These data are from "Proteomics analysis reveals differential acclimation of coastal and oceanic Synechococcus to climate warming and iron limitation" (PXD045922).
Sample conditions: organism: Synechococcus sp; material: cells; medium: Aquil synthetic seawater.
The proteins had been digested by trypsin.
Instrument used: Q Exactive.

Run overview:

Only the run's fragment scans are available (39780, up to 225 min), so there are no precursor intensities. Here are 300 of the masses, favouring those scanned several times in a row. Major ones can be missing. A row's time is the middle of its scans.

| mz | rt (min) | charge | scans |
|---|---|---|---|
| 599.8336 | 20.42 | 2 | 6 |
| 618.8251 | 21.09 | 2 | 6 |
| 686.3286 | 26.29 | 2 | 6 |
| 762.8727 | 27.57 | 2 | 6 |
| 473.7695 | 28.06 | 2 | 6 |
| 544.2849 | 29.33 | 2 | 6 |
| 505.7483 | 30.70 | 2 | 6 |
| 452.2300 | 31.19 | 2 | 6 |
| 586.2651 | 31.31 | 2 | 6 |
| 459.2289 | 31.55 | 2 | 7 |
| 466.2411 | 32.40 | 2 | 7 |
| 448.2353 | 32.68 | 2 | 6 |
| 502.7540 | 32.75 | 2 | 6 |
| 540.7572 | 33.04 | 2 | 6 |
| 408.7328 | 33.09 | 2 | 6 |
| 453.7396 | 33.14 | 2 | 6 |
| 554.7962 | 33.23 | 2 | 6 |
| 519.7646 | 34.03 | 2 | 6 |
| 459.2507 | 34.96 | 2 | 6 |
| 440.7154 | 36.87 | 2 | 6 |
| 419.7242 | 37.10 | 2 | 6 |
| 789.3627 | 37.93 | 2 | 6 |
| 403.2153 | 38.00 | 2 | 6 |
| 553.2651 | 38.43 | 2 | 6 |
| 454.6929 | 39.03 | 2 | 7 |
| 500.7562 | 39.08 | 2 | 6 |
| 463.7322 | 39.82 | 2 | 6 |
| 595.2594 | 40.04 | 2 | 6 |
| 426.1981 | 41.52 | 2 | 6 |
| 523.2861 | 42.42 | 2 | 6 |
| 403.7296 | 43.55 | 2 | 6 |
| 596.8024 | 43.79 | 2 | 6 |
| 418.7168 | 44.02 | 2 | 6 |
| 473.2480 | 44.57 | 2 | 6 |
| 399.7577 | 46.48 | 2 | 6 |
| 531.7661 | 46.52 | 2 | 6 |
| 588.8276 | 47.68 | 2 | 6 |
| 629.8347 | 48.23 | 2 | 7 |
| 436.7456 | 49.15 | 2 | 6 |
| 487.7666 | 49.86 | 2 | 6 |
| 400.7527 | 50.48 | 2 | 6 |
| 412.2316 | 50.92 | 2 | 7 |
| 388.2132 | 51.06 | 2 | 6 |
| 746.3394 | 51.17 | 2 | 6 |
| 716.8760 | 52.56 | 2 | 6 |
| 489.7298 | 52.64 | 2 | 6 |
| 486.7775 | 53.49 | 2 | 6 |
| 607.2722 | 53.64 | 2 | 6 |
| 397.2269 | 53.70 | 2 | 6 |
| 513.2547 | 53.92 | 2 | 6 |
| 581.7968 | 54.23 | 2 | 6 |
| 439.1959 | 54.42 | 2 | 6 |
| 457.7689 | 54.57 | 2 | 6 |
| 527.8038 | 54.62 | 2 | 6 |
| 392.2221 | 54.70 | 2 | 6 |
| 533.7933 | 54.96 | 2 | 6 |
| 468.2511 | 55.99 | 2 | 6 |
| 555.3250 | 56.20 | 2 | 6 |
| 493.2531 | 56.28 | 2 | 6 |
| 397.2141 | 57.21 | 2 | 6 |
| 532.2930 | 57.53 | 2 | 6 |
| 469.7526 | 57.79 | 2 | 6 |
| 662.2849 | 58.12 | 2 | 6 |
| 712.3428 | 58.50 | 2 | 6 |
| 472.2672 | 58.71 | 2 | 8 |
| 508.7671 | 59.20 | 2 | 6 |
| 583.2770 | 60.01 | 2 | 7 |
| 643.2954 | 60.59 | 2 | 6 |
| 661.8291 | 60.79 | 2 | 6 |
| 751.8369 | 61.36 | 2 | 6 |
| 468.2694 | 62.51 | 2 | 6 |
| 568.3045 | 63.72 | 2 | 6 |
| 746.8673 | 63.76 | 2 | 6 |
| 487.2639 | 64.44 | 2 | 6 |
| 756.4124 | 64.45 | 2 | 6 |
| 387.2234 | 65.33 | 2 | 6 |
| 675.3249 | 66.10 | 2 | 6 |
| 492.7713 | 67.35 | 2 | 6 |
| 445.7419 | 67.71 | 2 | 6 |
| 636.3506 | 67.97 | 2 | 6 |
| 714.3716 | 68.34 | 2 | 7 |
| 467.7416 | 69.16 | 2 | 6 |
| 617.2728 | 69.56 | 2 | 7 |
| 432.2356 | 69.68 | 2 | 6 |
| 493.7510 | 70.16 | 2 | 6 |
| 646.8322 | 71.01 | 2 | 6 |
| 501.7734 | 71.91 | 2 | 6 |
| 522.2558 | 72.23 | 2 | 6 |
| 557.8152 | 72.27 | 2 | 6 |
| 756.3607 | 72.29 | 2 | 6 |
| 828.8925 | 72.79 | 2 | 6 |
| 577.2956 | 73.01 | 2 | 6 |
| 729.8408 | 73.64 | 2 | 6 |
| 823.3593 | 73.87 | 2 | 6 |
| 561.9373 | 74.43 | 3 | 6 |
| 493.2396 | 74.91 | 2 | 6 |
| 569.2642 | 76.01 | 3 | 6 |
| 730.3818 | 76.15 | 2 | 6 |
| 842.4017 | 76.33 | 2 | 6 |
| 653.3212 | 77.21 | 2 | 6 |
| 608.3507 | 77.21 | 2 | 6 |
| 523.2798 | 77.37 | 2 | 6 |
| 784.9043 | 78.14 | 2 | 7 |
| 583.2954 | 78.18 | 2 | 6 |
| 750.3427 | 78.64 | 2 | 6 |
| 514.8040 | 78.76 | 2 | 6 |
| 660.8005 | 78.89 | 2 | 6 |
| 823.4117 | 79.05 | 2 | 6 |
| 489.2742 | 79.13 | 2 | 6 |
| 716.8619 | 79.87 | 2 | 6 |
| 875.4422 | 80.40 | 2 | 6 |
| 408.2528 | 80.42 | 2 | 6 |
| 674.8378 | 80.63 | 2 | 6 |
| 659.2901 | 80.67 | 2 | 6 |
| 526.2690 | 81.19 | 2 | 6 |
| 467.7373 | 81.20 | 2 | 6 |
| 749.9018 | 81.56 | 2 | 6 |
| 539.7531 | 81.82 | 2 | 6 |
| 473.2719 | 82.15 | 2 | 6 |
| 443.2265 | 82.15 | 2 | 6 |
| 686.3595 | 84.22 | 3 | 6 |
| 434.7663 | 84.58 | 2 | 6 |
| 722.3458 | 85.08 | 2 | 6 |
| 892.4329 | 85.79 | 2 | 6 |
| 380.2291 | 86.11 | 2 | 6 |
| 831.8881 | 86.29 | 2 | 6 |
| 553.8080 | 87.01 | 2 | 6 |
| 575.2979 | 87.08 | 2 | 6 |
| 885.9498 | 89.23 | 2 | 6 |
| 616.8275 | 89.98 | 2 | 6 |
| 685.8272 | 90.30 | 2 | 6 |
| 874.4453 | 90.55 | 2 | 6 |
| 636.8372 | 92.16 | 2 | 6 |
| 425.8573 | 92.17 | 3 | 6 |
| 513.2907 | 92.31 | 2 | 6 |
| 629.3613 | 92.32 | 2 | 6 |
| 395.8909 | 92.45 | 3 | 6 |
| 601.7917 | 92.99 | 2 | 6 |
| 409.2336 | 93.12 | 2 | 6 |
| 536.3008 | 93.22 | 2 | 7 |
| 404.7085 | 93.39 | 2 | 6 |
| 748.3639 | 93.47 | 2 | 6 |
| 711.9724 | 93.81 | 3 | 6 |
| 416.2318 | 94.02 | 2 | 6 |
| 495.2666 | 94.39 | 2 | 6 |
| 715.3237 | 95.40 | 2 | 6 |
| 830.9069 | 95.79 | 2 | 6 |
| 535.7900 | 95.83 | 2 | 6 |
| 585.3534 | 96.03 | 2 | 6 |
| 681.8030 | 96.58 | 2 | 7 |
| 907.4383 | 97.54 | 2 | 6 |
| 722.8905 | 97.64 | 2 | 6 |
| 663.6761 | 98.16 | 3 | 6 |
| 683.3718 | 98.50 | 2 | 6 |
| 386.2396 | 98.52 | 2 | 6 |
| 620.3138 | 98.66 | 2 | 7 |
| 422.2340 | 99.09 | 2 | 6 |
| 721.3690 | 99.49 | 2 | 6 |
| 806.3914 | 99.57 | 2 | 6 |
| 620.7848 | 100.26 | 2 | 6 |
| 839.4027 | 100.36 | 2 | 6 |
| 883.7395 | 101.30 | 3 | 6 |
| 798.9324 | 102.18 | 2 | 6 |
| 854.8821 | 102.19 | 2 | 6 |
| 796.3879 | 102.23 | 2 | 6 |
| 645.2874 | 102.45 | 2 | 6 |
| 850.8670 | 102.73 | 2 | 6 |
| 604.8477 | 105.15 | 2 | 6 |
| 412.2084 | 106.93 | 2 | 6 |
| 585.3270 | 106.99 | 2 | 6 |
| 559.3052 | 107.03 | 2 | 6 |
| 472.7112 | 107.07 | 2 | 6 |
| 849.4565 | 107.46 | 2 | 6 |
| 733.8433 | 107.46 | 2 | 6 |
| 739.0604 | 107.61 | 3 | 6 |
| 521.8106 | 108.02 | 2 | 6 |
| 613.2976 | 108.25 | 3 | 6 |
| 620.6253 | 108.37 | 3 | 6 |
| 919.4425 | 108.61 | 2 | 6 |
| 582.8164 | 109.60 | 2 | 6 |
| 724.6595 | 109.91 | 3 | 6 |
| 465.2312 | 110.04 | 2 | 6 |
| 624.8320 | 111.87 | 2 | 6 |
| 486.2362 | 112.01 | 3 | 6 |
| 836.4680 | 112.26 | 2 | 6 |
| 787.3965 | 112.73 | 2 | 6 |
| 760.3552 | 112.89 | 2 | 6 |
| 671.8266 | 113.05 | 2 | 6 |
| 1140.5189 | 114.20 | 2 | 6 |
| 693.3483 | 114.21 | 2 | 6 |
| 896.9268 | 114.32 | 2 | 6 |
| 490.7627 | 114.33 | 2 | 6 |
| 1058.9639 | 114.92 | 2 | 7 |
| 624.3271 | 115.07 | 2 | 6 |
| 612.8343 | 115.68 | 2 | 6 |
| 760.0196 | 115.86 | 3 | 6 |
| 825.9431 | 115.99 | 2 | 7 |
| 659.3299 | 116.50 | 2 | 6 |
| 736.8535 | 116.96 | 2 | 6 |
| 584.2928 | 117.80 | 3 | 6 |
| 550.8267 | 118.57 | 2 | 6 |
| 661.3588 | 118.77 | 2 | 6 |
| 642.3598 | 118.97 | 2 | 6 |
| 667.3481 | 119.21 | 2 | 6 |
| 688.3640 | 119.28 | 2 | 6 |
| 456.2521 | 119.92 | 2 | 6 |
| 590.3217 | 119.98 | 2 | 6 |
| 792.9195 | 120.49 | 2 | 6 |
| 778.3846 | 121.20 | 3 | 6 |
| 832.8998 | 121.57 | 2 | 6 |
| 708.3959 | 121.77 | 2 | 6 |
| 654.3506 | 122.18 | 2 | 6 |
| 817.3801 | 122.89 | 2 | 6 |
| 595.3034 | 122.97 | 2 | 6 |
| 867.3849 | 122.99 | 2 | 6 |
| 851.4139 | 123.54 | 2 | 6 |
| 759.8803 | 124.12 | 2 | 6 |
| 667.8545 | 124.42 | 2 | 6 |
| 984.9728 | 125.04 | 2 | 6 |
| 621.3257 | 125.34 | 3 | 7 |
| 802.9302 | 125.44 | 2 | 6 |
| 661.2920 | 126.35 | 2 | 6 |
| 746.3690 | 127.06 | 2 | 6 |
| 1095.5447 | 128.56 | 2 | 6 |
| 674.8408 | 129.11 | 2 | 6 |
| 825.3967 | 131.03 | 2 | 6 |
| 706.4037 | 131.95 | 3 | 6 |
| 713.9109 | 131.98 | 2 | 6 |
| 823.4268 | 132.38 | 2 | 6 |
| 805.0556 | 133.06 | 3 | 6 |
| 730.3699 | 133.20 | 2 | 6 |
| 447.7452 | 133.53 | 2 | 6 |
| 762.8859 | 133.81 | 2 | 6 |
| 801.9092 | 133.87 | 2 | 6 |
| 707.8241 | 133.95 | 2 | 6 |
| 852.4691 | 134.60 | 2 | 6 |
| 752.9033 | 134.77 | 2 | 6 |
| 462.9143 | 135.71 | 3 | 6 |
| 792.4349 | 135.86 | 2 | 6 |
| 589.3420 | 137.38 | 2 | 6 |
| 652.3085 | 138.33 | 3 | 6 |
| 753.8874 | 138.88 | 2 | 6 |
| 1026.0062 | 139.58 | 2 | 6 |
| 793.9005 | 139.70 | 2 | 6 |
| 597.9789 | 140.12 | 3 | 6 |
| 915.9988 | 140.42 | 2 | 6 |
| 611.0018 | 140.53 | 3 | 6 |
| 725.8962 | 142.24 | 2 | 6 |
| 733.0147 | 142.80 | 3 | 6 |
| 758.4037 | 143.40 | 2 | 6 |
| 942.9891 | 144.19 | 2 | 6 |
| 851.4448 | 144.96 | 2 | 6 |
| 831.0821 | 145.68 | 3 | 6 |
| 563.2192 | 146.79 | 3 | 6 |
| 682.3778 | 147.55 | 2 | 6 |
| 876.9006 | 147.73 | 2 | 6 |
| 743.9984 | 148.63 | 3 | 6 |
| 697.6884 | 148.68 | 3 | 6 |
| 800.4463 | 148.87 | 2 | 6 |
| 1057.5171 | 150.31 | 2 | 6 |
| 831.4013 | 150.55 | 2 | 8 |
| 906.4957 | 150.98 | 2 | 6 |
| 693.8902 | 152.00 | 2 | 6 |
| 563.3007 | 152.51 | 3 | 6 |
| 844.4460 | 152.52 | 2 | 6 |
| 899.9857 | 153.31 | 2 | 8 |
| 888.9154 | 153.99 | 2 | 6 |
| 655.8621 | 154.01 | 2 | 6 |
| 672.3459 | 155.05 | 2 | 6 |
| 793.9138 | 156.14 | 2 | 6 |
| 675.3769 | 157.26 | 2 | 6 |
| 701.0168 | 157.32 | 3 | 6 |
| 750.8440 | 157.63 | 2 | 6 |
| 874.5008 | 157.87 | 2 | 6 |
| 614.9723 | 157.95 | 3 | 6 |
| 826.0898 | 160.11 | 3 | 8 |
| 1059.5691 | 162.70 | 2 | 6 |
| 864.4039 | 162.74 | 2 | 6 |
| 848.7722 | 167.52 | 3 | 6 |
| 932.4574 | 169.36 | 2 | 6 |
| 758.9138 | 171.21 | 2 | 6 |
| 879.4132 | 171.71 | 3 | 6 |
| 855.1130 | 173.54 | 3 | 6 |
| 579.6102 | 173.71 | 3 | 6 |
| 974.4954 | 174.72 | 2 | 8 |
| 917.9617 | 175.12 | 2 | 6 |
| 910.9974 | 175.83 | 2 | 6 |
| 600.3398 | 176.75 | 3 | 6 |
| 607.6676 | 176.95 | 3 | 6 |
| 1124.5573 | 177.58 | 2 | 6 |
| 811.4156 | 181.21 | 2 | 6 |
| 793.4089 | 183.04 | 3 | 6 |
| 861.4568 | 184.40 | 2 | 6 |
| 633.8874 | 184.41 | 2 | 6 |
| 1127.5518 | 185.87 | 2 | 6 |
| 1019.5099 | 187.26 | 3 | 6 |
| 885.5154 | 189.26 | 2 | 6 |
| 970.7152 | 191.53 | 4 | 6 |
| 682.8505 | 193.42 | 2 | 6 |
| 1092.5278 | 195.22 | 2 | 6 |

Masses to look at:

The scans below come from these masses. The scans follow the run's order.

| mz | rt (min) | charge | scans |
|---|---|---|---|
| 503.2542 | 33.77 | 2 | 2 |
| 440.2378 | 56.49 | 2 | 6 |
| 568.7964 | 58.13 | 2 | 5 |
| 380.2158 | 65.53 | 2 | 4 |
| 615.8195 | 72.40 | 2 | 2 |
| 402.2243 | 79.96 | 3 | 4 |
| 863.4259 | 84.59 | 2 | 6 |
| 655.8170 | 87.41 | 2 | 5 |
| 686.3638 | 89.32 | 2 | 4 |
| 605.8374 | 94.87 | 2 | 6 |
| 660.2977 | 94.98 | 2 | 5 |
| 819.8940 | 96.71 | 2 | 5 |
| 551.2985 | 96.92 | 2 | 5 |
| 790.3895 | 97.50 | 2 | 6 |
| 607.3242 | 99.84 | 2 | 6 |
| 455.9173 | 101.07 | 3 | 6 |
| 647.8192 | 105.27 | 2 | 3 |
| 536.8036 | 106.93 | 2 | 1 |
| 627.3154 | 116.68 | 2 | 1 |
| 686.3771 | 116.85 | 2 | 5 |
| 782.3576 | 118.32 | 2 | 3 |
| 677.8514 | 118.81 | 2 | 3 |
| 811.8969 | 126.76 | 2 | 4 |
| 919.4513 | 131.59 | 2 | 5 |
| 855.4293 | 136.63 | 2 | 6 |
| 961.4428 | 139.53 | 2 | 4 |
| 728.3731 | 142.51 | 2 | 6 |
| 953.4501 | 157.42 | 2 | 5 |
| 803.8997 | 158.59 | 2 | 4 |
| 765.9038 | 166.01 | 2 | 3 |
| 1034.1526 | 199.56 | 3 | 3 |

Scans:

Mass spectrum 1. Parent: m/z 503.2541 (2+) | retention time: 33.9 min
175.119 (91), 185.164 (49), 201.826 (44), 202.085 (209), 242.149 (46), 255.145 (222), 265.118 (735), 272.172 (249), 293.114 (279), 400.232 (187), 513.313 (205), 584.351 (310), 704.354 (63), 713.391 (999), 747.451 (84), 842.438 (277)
Peptide: YEEAIQPR (near certain)
Identified fragments:
mz,ion
175.119,y(1)
242.149,int IQ
255.145,y(2)-NH3
265.118,a(2)
272.172,y(2)
293.114,b(2)
400.232,y(3)
513.313,y(4)
584.351,y(5)
713.391,y(6)
842.438,y(7)

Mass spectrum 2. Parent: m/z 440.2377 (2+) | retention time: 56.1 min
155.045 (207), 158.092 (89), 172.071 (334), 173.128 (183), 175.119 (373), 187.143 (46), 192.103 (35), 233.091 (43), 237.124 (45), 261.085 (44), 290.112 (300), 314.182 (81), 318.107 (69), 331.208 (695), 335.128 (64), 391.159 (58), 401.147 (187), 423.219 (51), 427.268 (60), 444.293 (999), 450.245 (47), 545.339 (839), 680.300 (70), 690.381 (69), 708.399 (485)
Peptide: GNYTLGVR (near certain)
Identified fragments:
mz,ion
155.045,b(2)-NH3
158.092,y(1)-NH3
172.071,b(2)
175.119,y(1)
314.182,y(3)-NH3
318.107,b(3)-NH3
331.208,y(3)
427.268,y(4)-NH3
444.293,y(4)
545.339,y(5)
708.399,y(6)

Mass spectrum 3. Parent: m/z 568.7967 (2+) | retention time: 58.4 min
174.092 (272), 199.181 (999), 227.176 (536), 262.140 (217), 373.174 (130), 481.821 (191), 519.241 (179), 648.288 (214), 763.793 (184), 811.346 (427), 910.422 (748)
Peptide: IIVYEGAEDK (near certain)
Identified fragments:
mz,ion
199.181,a(2)
227.176,b(2)
262.140,y(2)
373.174,y(3)-H2O
519.241,y(5)
648.288,y(6)
811.346,y(7)
910.422,y(8)

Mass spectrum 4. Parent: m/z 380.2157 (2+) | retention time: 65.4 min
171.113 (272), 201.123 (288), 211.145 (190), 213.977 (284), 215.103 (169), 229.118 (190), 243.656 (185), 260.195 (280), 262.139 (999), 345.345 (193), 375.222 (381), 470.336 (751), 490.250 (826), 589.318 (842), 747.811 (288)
Peptide: GLVDLDK (near certain)
Identified fragments:
mz,ion
171.113,b(2)
201.123,int DL-CO
215.103,int VD
229.118,int DL
262.139,y(2)
375.222,y(3)
490.250,y(4)
589.318,y(5)

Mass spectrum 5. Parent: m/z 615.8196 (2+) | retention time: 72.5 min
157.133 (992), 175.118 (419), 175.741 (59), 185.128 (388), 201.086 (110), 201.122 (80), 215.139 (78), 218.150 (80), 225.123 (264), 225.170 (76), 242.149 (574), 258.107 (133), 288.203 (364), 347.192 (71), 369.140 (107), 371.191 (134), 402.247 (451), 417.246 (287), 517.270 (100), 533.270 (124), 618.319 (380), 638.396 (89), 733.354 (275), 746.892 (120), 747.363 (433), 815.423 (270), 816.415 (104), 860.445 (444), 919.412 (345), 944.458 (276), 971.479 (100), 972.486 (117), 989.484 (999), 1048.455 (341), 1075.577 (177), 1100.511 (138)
Peptide: IQELETDLNR (near certain)
Identified fragments:
mz,ion
175.118,y(1)
225.123,b(2)-NH3
242.149,b(2)
258.107,int QE
371.191,b(3)
402.247,y(3)
517.270,y(4)
618.319,y(5)
747.363,y(6)
860.445,y(7)
971.479,y(8)-H2O
972.486,y(8)-H2O M+1
989.484,y(8)
1100.511,y(9)-NH3

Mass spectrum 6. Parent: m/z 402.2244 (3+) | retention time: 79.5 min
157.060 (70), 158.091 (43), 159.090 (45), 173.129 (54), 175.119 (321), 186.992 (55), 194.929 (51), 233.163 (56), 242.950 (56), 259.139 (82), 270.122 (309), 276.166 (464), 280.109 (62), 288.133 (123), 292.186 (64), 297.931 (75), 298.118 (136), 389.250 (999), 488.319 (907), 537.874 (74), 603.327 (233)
Peptide: AM[Oxidation]GRVGEVITR (toss-up)
Identified fragments:
mz,ion
158.091,y(1)-NH3
175.119,y(1)
259.139,y(2)-NH3
276.166,y(2)
389.250,y(3)
488.319,y(4)

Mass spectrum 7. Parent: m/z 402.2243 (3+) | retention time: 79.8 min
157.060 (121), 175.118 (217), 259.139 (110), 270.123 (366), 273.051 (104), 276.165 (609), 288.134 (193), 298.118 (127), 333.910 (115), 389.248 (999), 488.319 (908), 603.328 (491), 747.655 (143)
Peptide: AM[Oxidation]GRVGEVITR (likely)
Identified fragments:
mz,ion
175.118,y(1)
259.139,y(2)-NH3
276.165,y(2)
389.248,y(3)
488.319,y(4)

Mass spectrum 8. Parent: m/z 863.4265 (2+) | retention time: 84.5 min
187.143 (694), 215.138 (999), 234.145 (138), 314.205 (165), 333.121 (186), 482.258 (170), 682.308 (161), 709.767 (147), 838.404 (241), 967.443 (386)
Peptide: TLVANM[Oxidation]IEGVNNGYSK (very likely)
Identified fragments:
mz,ion
187.143,a(2)
215.138,b(2)
234.145,y(2)
314.205,b(3)
333.121,int ANM[Oxidation]
482.258,b(5)-NH3
682.308,y(6)
838.404,y(8)
967.443,y(9)

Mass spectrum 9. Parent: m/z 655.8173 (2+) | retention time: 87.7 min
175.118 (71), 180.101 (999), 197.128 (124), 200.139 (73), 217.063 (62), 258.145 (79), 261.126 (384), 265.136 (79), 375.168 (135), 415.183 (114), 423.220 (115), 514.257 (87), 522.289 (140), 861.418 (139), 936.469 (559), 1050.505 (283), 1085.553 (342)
Peptide: LM[Oxidation]NPTTDVFEK (very likely)
Identified fragments:
mz,ion
197.128,b(2)-CH4SO
258.145,y(2)-H2O
261.126,b(2)
375.168,b(3)
415.183,int PTTD
423.220,y(3)
522.289,y(4)
936.469,y(8)
1050.505,y(9)

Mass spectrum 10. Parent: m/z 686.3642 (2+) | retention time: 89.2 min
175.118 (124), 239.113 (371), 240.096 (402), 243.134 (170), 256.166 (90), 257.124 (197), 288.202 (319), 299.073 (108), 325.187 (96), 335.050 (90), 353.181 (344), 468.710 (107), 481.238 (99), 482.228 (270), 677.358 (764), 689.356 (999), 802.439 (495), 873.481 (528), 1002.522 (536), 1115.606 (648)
Peptide: QQLEALGGSAELR (near certain)
Identified fragments:
mz,ion
175.118,y(1)
239.113,b(2)-H2O
240.096,b(2)-NH3
243.134,int LE
257.124,b(2)
288.202,y(2)
353.181,b(3)-NH3
481.238,b(4)-H2O
482.228,b(4)-NH3
677.358,precursor-H2O 2+
689.356,y(7)
802.439,y(8)
873.481,y(9)
1002.522,y(10)
1115.606,y(11)

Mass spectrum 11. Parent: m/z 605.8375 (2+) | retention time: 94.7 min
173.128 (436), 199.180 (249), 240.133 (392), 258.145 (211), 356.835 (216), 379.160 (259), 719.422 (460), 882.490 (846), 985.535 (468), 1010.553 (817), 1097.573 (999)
Peptide: ISGAYITSSLAK (very likely)
Identified fragments:
mz,ion
173.128,a(2)
240.133,b(3)-H2O
258.145,b(3)
379.160,int SGAY
719.422,y(7)
882.490,y(8)
1010.553,y(10)
1097.573,y(11)

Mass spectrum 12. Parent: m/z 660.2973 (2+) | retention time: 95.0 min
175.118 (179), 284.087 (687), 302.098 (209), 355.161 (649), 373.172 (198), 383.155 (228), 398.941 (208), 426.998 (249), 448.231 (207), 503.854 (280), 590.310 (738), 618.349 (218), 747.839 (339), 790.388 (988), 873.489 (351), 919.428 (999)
Peptide: EGDVEEAAAAAMR (near certain)
Identified fragments:
mz,ion
175.118,y(1)
284.087,b(3)-H2O
302.098,b(3)
383.155,b(4)-H2O
448.231,y(4)
590.310,y(6)
790.388,y(8)
919.428,y(9)

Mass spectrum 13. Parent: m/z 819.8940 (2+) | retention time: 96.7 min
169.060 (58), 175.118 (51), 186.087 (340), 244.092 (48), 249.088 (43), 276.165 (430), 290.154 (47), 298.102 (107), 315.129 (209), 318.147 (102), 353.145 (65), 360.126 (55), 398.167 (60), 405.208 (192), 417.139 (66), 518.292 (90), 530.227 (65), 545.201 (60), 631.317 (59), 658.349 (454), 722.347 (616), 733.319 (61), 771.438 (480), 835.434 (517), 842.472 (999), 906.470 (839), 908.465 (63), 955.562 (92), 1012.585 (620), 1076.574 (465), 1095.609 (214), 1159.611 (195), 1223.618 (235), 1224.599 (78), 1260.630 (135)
Peptide: ANETM[Oxidation]GIALGM[Oxidation]IETR (near certain)
Identified fragments:
mz,ion
169.060,b(2)-NH3
175.118,y(1)
186.087,b(2)
244.092,int NE
249.088,int TM[Oxidation]
276.165,y(2)
298.102,b(3)-NH3
315.129,b(3)
318.147,int M[Oxidation]GI
398.167,b(4)-H2O
405.208,y(3)
518.292,y(4)
545.201,b(5)-H2O
658.349,y(6)-CH4SO
722.347,y(6)
733.319,b(7)
771.438,y(7)-CH4SO
835.434,y(7)
842.472,y(8)-CH4SO
906.470,y(8)
1076.574,y(10)
1159.611,y(11)-CH4SO
1223.618,y(11)

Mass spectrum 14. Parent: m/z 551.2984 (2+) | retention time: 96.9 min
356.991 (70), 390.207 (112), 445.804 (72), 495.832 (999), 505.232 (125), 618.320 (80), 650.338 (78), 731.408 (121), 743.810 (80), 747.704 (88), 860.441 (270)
Peptide: AGIELLDQSR (near certain)
Identified fragments:
mz,ion
390.207,y(3)
505.232,y(4)
618.320,y(5)
860.441,y(7)

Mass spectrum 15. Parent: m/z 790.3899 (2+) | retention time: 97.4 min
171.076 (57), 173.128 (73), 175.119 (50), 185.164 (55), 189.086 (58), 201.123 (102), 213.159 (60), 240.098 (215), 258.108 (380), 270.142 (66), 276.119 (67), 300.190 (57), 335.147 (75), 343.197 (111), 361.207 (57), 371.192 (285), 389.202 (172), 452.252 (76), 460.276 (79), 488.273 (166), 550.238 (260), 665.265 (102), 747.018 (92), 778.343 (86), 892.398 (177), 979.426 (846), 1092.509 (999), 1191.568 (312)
Peptide: TSSLVISNLDNTC[Carbamidomethyl]R (near certain)
Identified fragments:
mz,ion
171.076,b(2)-H2O
173.128,int SL-CO
175.119,y(1)
185.164,int LV-CO
189.086,b(2)
201.123,int SL
213.159,int LV
258.108,b(3)-H2O
276.119,b(3)
300.190,int SLV
335.147,y(2)
361.207,a(4)
371.192,b(4)-H2O
389.202,b(4)
460.276,a(5)
488.273,b(5)
550.238,y(4)
665.265,y(5)
778.343,y(6)
892.398,y(7)
979.426,y(8)
1092.509,y(9)
1191.568,y(10)

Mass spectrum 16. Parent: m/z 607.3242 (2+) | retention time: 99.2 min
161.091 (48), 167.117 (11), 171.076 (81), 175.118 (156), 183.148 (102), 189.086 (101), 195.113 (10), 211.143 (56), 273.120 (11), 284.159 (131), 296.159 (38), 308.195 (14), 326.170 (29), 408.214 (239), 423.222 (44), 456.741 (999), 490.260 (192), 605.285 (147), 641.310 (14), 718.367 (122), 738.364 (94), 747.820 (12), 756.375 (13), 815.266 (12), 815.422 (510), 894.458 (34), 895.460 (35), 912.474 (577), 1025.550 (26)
Peptide: TSLPPIDSIDR (near certain)
Identified fragments:
mz,ion
161.091,a(2)
167.117,int PP-CO
171.076,b(2)-H2O
175.118,y(1)
183.148,int LP-CO
189.086,b(2)
195.113,int PP
211.143,int LP
273.120,y(2)-NH3
284.159,b(3)-H2O
308.195,int LPP
326.170,int PID
408.214,y(7) 2+
423.222,int PPID
456.741,y(8) 2+
490.260,y(4)
605.285,y(5)
641.310,int PIDSID
718.367,y(6)
815.422,y(7)
894.458,y(8)-H2O
895.460,y(8)-H2O M+1
912.474,y(8)
1025.550,y(9)

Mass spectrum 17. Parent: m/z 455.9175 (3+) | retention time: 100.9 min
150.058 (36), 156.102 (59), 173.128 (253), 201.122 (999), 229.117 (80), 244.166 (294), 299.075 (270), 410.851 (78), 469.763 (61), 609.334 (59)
Peptide: DLSLTNIHEVPK (likely)
Identified fragments:
mz,ion
201.122,a(2)
229.117,b(2)
244.166,y(2)
609.334,y(5)

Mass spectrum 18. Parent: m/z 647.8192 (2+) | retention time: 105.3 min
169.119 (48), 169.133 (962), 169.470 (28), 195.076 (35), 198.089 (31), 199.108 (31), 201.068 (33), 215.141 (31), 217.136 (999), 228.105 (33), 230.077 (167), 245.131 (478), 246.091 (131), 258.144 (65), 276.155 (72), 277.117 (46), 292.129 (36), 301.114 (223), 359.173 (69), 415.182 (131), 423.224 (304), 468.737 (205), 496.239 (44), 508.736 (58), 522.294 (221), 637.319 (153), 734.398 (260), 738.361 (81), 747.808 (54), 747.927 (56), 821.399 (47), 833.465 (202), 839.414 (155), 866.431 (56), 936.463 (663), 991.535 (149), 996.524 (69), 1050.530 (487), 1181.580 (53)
Against scan 9, the neutral mass is about 16.00 Da lighter. The peaks in common include scan 9's y(3), y(4) and y(8). Shifted by that mass: that scan's b(2) to 245.131, b(3) to 359.173.
Peptide: LMNPTTDVFEK (near certain)
Identified fragments:
mz,ion
199.108,int PT
217.136,a(2)
245.131,b(2)
246.091,int MN
258.144,y(2)-H2O
276.155,y(2)
277.117,int FE
359.173,b(3)
415.182,int PTTD
423.224,y(3)
468.737,y(8) 2+
522.294,y(4)
637.319,y(5)
738.361,y(6)
821.399,y(7)-H2O
839.414,y(7)
936.463,y(8)

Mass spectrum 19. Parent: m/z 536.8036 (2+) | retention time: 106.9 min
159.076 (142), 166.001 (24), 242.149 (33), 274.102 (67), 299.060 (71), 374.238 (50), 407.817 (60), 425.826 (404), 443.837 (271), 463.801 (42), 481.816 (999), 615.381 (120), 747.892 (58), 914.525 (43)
Peptide: SADALLQNLK (very likely)
Identified fragments:
mz,ion
159.076,b(2)
274.102,b(3)
374.238,y(3)
615.381,y(5)
914.525,y(8)

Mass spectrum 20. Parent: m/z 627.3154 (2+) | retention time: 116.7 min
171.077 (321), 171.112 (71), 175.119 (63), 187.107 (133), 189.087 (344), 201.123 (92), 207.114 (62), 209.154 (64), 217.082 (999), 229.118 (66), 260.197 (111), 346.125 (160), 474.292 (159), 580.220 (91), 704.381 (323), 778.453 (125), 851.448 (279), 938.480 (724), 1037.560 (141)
Peptide: TDVSFTEDVLK (near certain)
Identified fragments:
mz,ion
187.107,int VS
189.087,a(2)
217.082,b(2)
260.197,y(2)
346.125,int TED
474.292,y(4)
704.381,y(6)
851.448,y(7)
938.480,y(8)
1037.560,y(9)

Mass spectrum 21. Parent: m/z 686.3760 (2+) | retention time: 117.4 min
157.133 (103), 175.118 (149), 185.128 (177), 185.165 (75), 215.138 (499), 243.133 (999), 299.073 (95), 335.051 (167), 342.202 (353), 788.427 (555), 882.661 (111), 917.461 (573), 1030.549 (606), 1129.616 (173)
Peptide: LEVLEAETQLAR (very likely)
Identified fragments:
mz,ion
157.133,int LA-CO
175.118,y(1)
185.128,int LA
215.138,a(2)
243.133,b(2)
342.202,b(3)
788.427,y(7)
917.461,y(8)
1030.549,y(9)
1129.616,y(10)

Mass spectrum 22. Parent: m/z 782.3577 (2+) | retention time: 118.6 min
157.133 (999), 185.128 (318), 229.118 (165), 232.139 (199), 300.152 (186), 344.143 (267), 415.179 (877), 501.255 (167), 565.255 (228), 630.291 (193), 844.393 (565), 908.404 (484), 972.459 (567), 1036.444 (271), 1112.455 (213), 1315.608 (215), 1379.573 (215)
Peptide: AIDDLQDVEWM[Oxidation]GR (very likely)
Identified fragments:
mz,ion
157.133,a(2)
185.128,b(2)
229.118,int ID
232.139,y(2)
300.152,b(3)
344.143,int IDD
415.179,b(4)
501.255,y(4)-CH4SO
565.255,y(4)
630.291,y(5)-CH4SO
844.393,y(7)-CH4SO
908.404,y(7)
1036.444,y(8)
1379.573,y(11)

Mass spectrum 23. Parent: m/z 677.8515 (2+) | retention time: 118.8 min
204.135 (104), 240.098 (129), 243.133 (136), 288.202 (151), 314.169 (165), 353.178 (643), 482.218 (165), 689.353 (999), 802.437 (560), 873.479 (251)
Against scan 10, the neutral mass is about 17.03 Da lighter. Shared peaks include that scan's y(2), y(7), y(8) and y(9). Moved by the same mass: scan 10's b(2) to 240.098.
Peptide: [Gln->pyro-Glu]-QQLEALGGSAELR (near certain)
Identified fragments:
mz,ion
240.098,b(2)
243.133,int LE
288.202,y(2)
314.169,int LEA
353.178,b(3)
482.218,b(4)
689.353,y(7)
802.437,y(8)
873.479,y(9)

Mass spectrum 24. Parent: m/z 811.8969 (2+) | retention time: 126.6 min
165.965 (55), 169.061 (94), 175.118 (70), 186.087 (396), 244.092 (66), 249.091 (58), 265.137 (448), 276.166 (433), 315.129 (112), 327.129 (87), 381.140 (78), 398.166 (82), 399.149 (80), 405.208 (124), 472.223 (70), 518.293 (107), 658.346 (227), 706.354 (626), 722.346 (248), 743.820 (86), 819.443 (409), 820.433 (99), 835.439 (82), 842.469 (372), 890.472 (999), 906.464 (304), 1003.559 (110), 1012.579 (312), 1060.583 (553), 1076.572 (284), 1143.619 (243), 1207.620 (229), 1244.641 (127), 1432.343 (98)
Relative to scan 13, the neutral mass is about 15.99 Da lighter. The peaks in common include that scan's b(2), b(3), y(1), y(2), y(3) and y(4). Shifted by that mass: scan 13's y(6) to 706.354, y(7) to 819.443, y(8) to 890.472, y(10) to 1060.583, y(11) to 1207.620.
Peptide: ANETM[Oxidation]GIALGMIETR (near certain)
Identified fragments:
mz,ion
169.061,b(2)-NH3
175.118,y(1)
186.087,b(2)
244.092,int NE
249.091,int TM[Oxidation]
276.166,y(2)
315.129,b(3)
398.166,b(4)-H2O
399.149,b(4)-NH3
405.208,y(3)
518.293,y(4)
706.354,y(6)
819.443,y(7)
890.472,y(8)
1003.559,y(9)
1060.583,y(10)
1143.619,y(11)-CH4SO
1207.620,y(11)

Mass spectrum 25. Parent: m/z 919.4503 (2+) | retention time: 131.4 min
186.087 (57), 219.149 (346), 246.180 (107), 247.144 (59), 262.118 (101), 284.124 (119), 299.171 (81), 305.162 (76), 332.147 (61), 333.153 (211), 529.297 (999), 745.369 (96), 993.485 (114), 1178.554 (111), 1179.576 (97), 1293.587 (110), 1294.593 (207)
Peptide: unknown

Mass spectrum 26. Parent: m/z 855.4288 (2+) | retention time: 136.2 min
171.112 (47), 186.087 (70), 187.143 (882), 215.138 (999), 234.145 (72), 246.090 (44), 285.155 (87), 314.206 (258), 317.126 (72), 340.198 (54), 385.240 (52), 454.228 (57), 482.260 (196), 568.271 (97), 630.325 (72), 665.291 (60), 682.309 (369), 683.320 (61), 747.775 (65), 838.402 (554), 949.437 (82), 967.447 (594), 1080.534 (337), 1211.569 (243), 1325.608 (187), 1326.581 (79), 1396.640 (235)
Relative to scan 8, the neutral mass is about 16.00 Da lighter. The peaks in common include scan 8's b(2), b(3), y(2), y(6), y(8) and y(9).
Peptide: TLVANMIEGVNNGYSK (near certain)
Identified fragments:
mz,ion
171.112,int VA
186.087,int AN
187.143,a(2)
215.138,b(2)
234.145,y(2)
246.090,int NM
285.155,int VAN
314.206,b(3)
317.126,int ANM
385.240,b(4)
454.228,y(4)
482.260,b(5)-NH3
568.271,y(5)
630.325,b(6)
665.291,y(6)-NH3
682.309,y(6)
838.402,y(8)
949.437,y(9)-H2O
967.447,y(9)
1080.534,y(10)
1211.569,y(11)
1325.608,y(12)
1396.640,y(13)

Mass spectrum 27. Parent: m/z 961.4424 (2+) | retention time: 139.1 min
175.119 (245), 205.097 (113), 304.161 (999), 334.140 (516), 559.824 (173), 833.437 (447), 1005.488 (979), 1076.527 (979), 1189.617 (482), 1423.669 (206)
Peptide: YSTYAM[Oxidation]LAGDTSILDER (very likely)
Identified fragments:
mz,ion
175.119,y(1)
304.161,y(2)
334.140,b(3)-H2O
833.437,y(7)
1005.488,y(9)
1076.527,y(10)
1189.617,y(11)

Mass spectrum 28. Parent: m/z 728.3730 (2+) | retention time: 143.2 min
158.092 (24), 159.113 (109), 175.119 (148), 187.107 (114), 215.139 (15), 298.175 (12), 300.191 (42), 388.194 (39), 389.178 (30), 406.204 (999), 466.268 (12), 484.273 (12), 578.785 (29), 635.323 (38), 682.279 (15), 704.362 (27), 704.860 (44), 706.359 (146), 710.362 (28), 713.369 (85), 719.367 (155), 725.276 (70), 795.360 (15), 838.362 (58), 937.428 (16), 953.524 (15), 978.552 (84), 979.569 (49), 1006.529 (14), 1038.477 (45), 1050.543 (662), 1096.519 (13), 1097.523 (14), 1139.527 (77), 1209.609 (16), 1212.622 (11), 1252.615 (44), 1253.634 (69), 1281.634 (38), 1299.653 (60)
Peptide: SVITTVVGAADSASR with a sodium ion in place of a proton (+21.982 Da); the site is not settled (long shot)
Identified fragments:
mz,ion
158.092,y(1)-NH3
159.113,a(2)
175.119,y(1)
187.107,b(2)
300.191,b(3)
484.273,b(5)-H2O
578.785,y(12) 2+
635.323,y(13) 2+
682.279,y(7)-NH3
719.367,precursor-H2O 2+
838.362,y(9)-NH3
937.428,y(10)-NH3
1038.477,y(11)-NH3
1139.527,y(12)-NH3
1252.615,y(13)-NH3
1253.634,a(14)
1281.634,b(14)

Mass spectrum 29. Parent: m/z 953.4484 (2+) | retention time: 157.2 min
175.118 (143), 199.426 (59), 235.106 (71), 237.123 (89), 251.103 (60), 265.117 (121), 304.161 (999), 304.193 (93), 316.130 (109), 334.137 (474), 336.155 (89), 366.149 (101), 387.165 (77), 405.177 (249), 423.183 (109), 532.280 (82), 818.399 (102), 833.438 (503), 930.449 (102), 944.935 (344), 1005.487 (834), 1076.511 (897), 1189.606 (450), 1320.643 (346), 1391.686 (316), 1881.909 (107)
Relative to scan 27, this peptide measures about 15.99 Da lighter. Shared peaks include scan 27's y(1), y(2), y(7), y(9), y(10) and y(11).
Peptide: YSTYAMLAGDTSILDER (near certain)
Identified fragments:
mz,ion
175.118,y(1)
235.106,int YA
237.123,int TY-CO
251.103,b(2)
265.117,int TY
304.161,y(2)
334.137,b(3)-H2O
336.155,int TYA
366.149,int YAM
532.280,y(4)
833.438,y(7)
930.449,y(8)-H2O
944.935,precursor-NH3 2+
1005.487,y(9)
1076.511,y(10)
1189.606,y(11)
1320.643,y(12)
1391.686,y(13)

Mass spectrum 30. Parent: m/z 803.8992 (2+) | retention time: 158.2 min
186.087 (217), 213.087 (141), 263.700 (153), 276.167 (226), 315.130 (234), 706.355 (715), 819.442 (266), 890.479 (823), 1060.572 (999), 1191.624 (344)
Against scan 24, this peptide measures about 16.00 Da lighter. The peaks in common include scan 24's b(2), b(3), y(2), y(6), y(7) and y(8). Moved by the same mass: scan 24's y(11) to 1191.624.
Peptide: ANETMGIALGMIETR (near certain)
Identified fragments:
mz,ion
186.087,b(2)
276.167,y(2)
315.130,b(3)
706.355,y(6)
819.442,y(7)
890.479,y(8)
1191.624,y(11)

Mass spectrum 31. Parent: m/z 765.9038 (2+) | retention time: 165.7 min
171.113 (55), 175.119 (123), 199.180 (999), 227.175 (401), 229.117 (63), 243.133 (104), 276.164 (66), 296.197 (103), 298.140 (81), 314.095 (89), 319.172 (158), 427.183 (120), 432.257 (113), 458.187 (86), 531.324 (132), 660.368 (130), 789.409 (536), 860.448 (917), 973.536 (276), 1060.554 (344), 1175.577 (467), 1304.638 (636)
Peptide: LLEDSLAEEVLSGR (near certain)
Identified fragments:
mz,ion
175.119,y(1)
199.180,a(2)
227.175,b(2)
229.117,int EV
243.133,int LE
319.172,y(3)
432.257,y(4)
531.324,y(5)
660.368,y(6)
789.409,y(7)
860.448,y(8)
973.536,y(9)
1060.554,y(10)
1175.577,y(11)
1304.638,y(12)

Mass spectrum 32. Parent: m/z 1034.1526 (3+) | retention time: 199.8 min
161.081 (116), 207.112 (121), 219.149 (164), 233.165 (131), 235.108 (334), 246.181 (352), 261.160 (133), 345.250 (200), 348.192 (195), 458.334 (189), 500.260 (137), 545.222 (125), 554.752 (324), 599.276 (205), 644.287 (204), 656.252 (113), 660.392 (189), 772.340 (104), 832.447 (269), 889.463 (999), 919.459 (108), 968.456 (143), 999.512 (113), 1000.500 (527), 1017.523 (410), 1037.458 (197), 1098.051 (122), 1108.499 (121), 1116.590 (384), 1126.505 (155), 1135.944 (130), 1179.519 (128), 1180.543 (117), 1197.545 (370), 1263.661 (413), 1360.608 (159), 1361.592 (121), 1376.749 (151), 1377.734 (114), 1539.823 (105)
Peptide: SDGSGTTKAFTN[Deamidated]SM[Oxidation]QAFSSTWTLGTGKSVK at M+1 (long shot); or SDGSGTTKAFTNSM[Oxidation]Q[Deamidated]AFSSTWTLGTGKSVK at M+1 (long shot)
Identified fragments for the first candidate:
mz,ion
246.181,y(2)

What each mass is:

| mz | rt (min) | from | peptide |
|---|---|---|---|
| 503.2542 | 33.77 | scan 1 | YEEAIQPR |
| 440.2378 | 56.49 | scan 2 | GNYTLGVR |
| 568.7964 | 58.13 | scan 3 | IIVYEGAEDK |
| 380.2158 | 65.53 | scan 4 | GLVDLDK |
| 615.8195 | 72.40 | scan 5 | IQELETDLNR |
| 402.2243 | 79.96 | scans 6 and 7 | AM[Oxidation]GRVGEVITR (uncertain) |
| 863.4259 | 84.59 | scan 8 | TLVANM[Oxidation]IEGVNNGYSK |
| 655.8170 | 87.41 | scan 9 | LM[Oxidation]NPTTDVFEK |
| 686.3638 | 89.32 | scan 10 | QQLEALGGSAELR |
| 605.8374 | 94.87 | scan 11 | ISGAYITSSLAK |
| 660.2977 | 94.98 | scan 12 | EGDVEEAAAAAMR |
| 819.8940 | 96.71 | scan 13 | ANETM[Oxidation]GIALGM[Oxidation]IETR |
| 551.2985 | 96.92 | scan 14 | AGIELLDQSR |
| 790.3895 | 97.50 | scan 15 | TSSLVISNLDNTC[Carbamidomethyl]R |
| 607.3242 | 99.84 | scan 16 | TSLPPIDSIDR |
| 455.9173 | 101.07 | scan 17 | DLSLTNIHEVPK (uncertain) |
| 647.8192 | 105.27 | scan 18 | LMNPTTDVFEK |
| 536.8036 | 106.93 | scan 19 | SADALLQNLK |
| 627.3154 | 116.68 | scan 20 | TDVSFTEDVLK |
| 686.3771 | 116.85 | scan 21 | LEVLEAETQLAR |
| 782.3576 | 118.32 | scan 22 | AIDDLQDVEWM[Oxidation]GR |
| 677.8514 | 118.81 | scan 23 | [Gln->pyro-Glu]-QQLEALGGSAELR |
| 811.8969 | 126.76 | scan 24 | ANETM[Oxidation]GIALGMIETR |
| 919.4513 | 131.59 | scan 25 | unassigned |
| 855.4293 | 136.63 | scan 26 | TLVANMIEGVNNGYSK |
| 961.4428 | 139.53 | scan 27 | YSTYAM[Oxidation]LAGDTSILDER |
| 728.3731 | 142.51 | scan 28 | SVITTVVGAADSASR plus a sodium ion in place of a proton (+21.982 Da), site not determined (only a guess) |
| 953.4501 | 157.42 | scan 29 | YSTYAMLAGDTSILDER |
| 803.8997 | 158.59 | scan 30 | ANETMGIALGMIETR |
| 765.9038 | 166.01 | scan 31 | LLEDSLAEEVLSGR |
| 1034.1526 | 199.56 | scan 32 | SDGSGTTKAFTN[Deamidated]SM[Oxidation]QAFSSTWTLGTGKSVK at M+1 (only a guess) |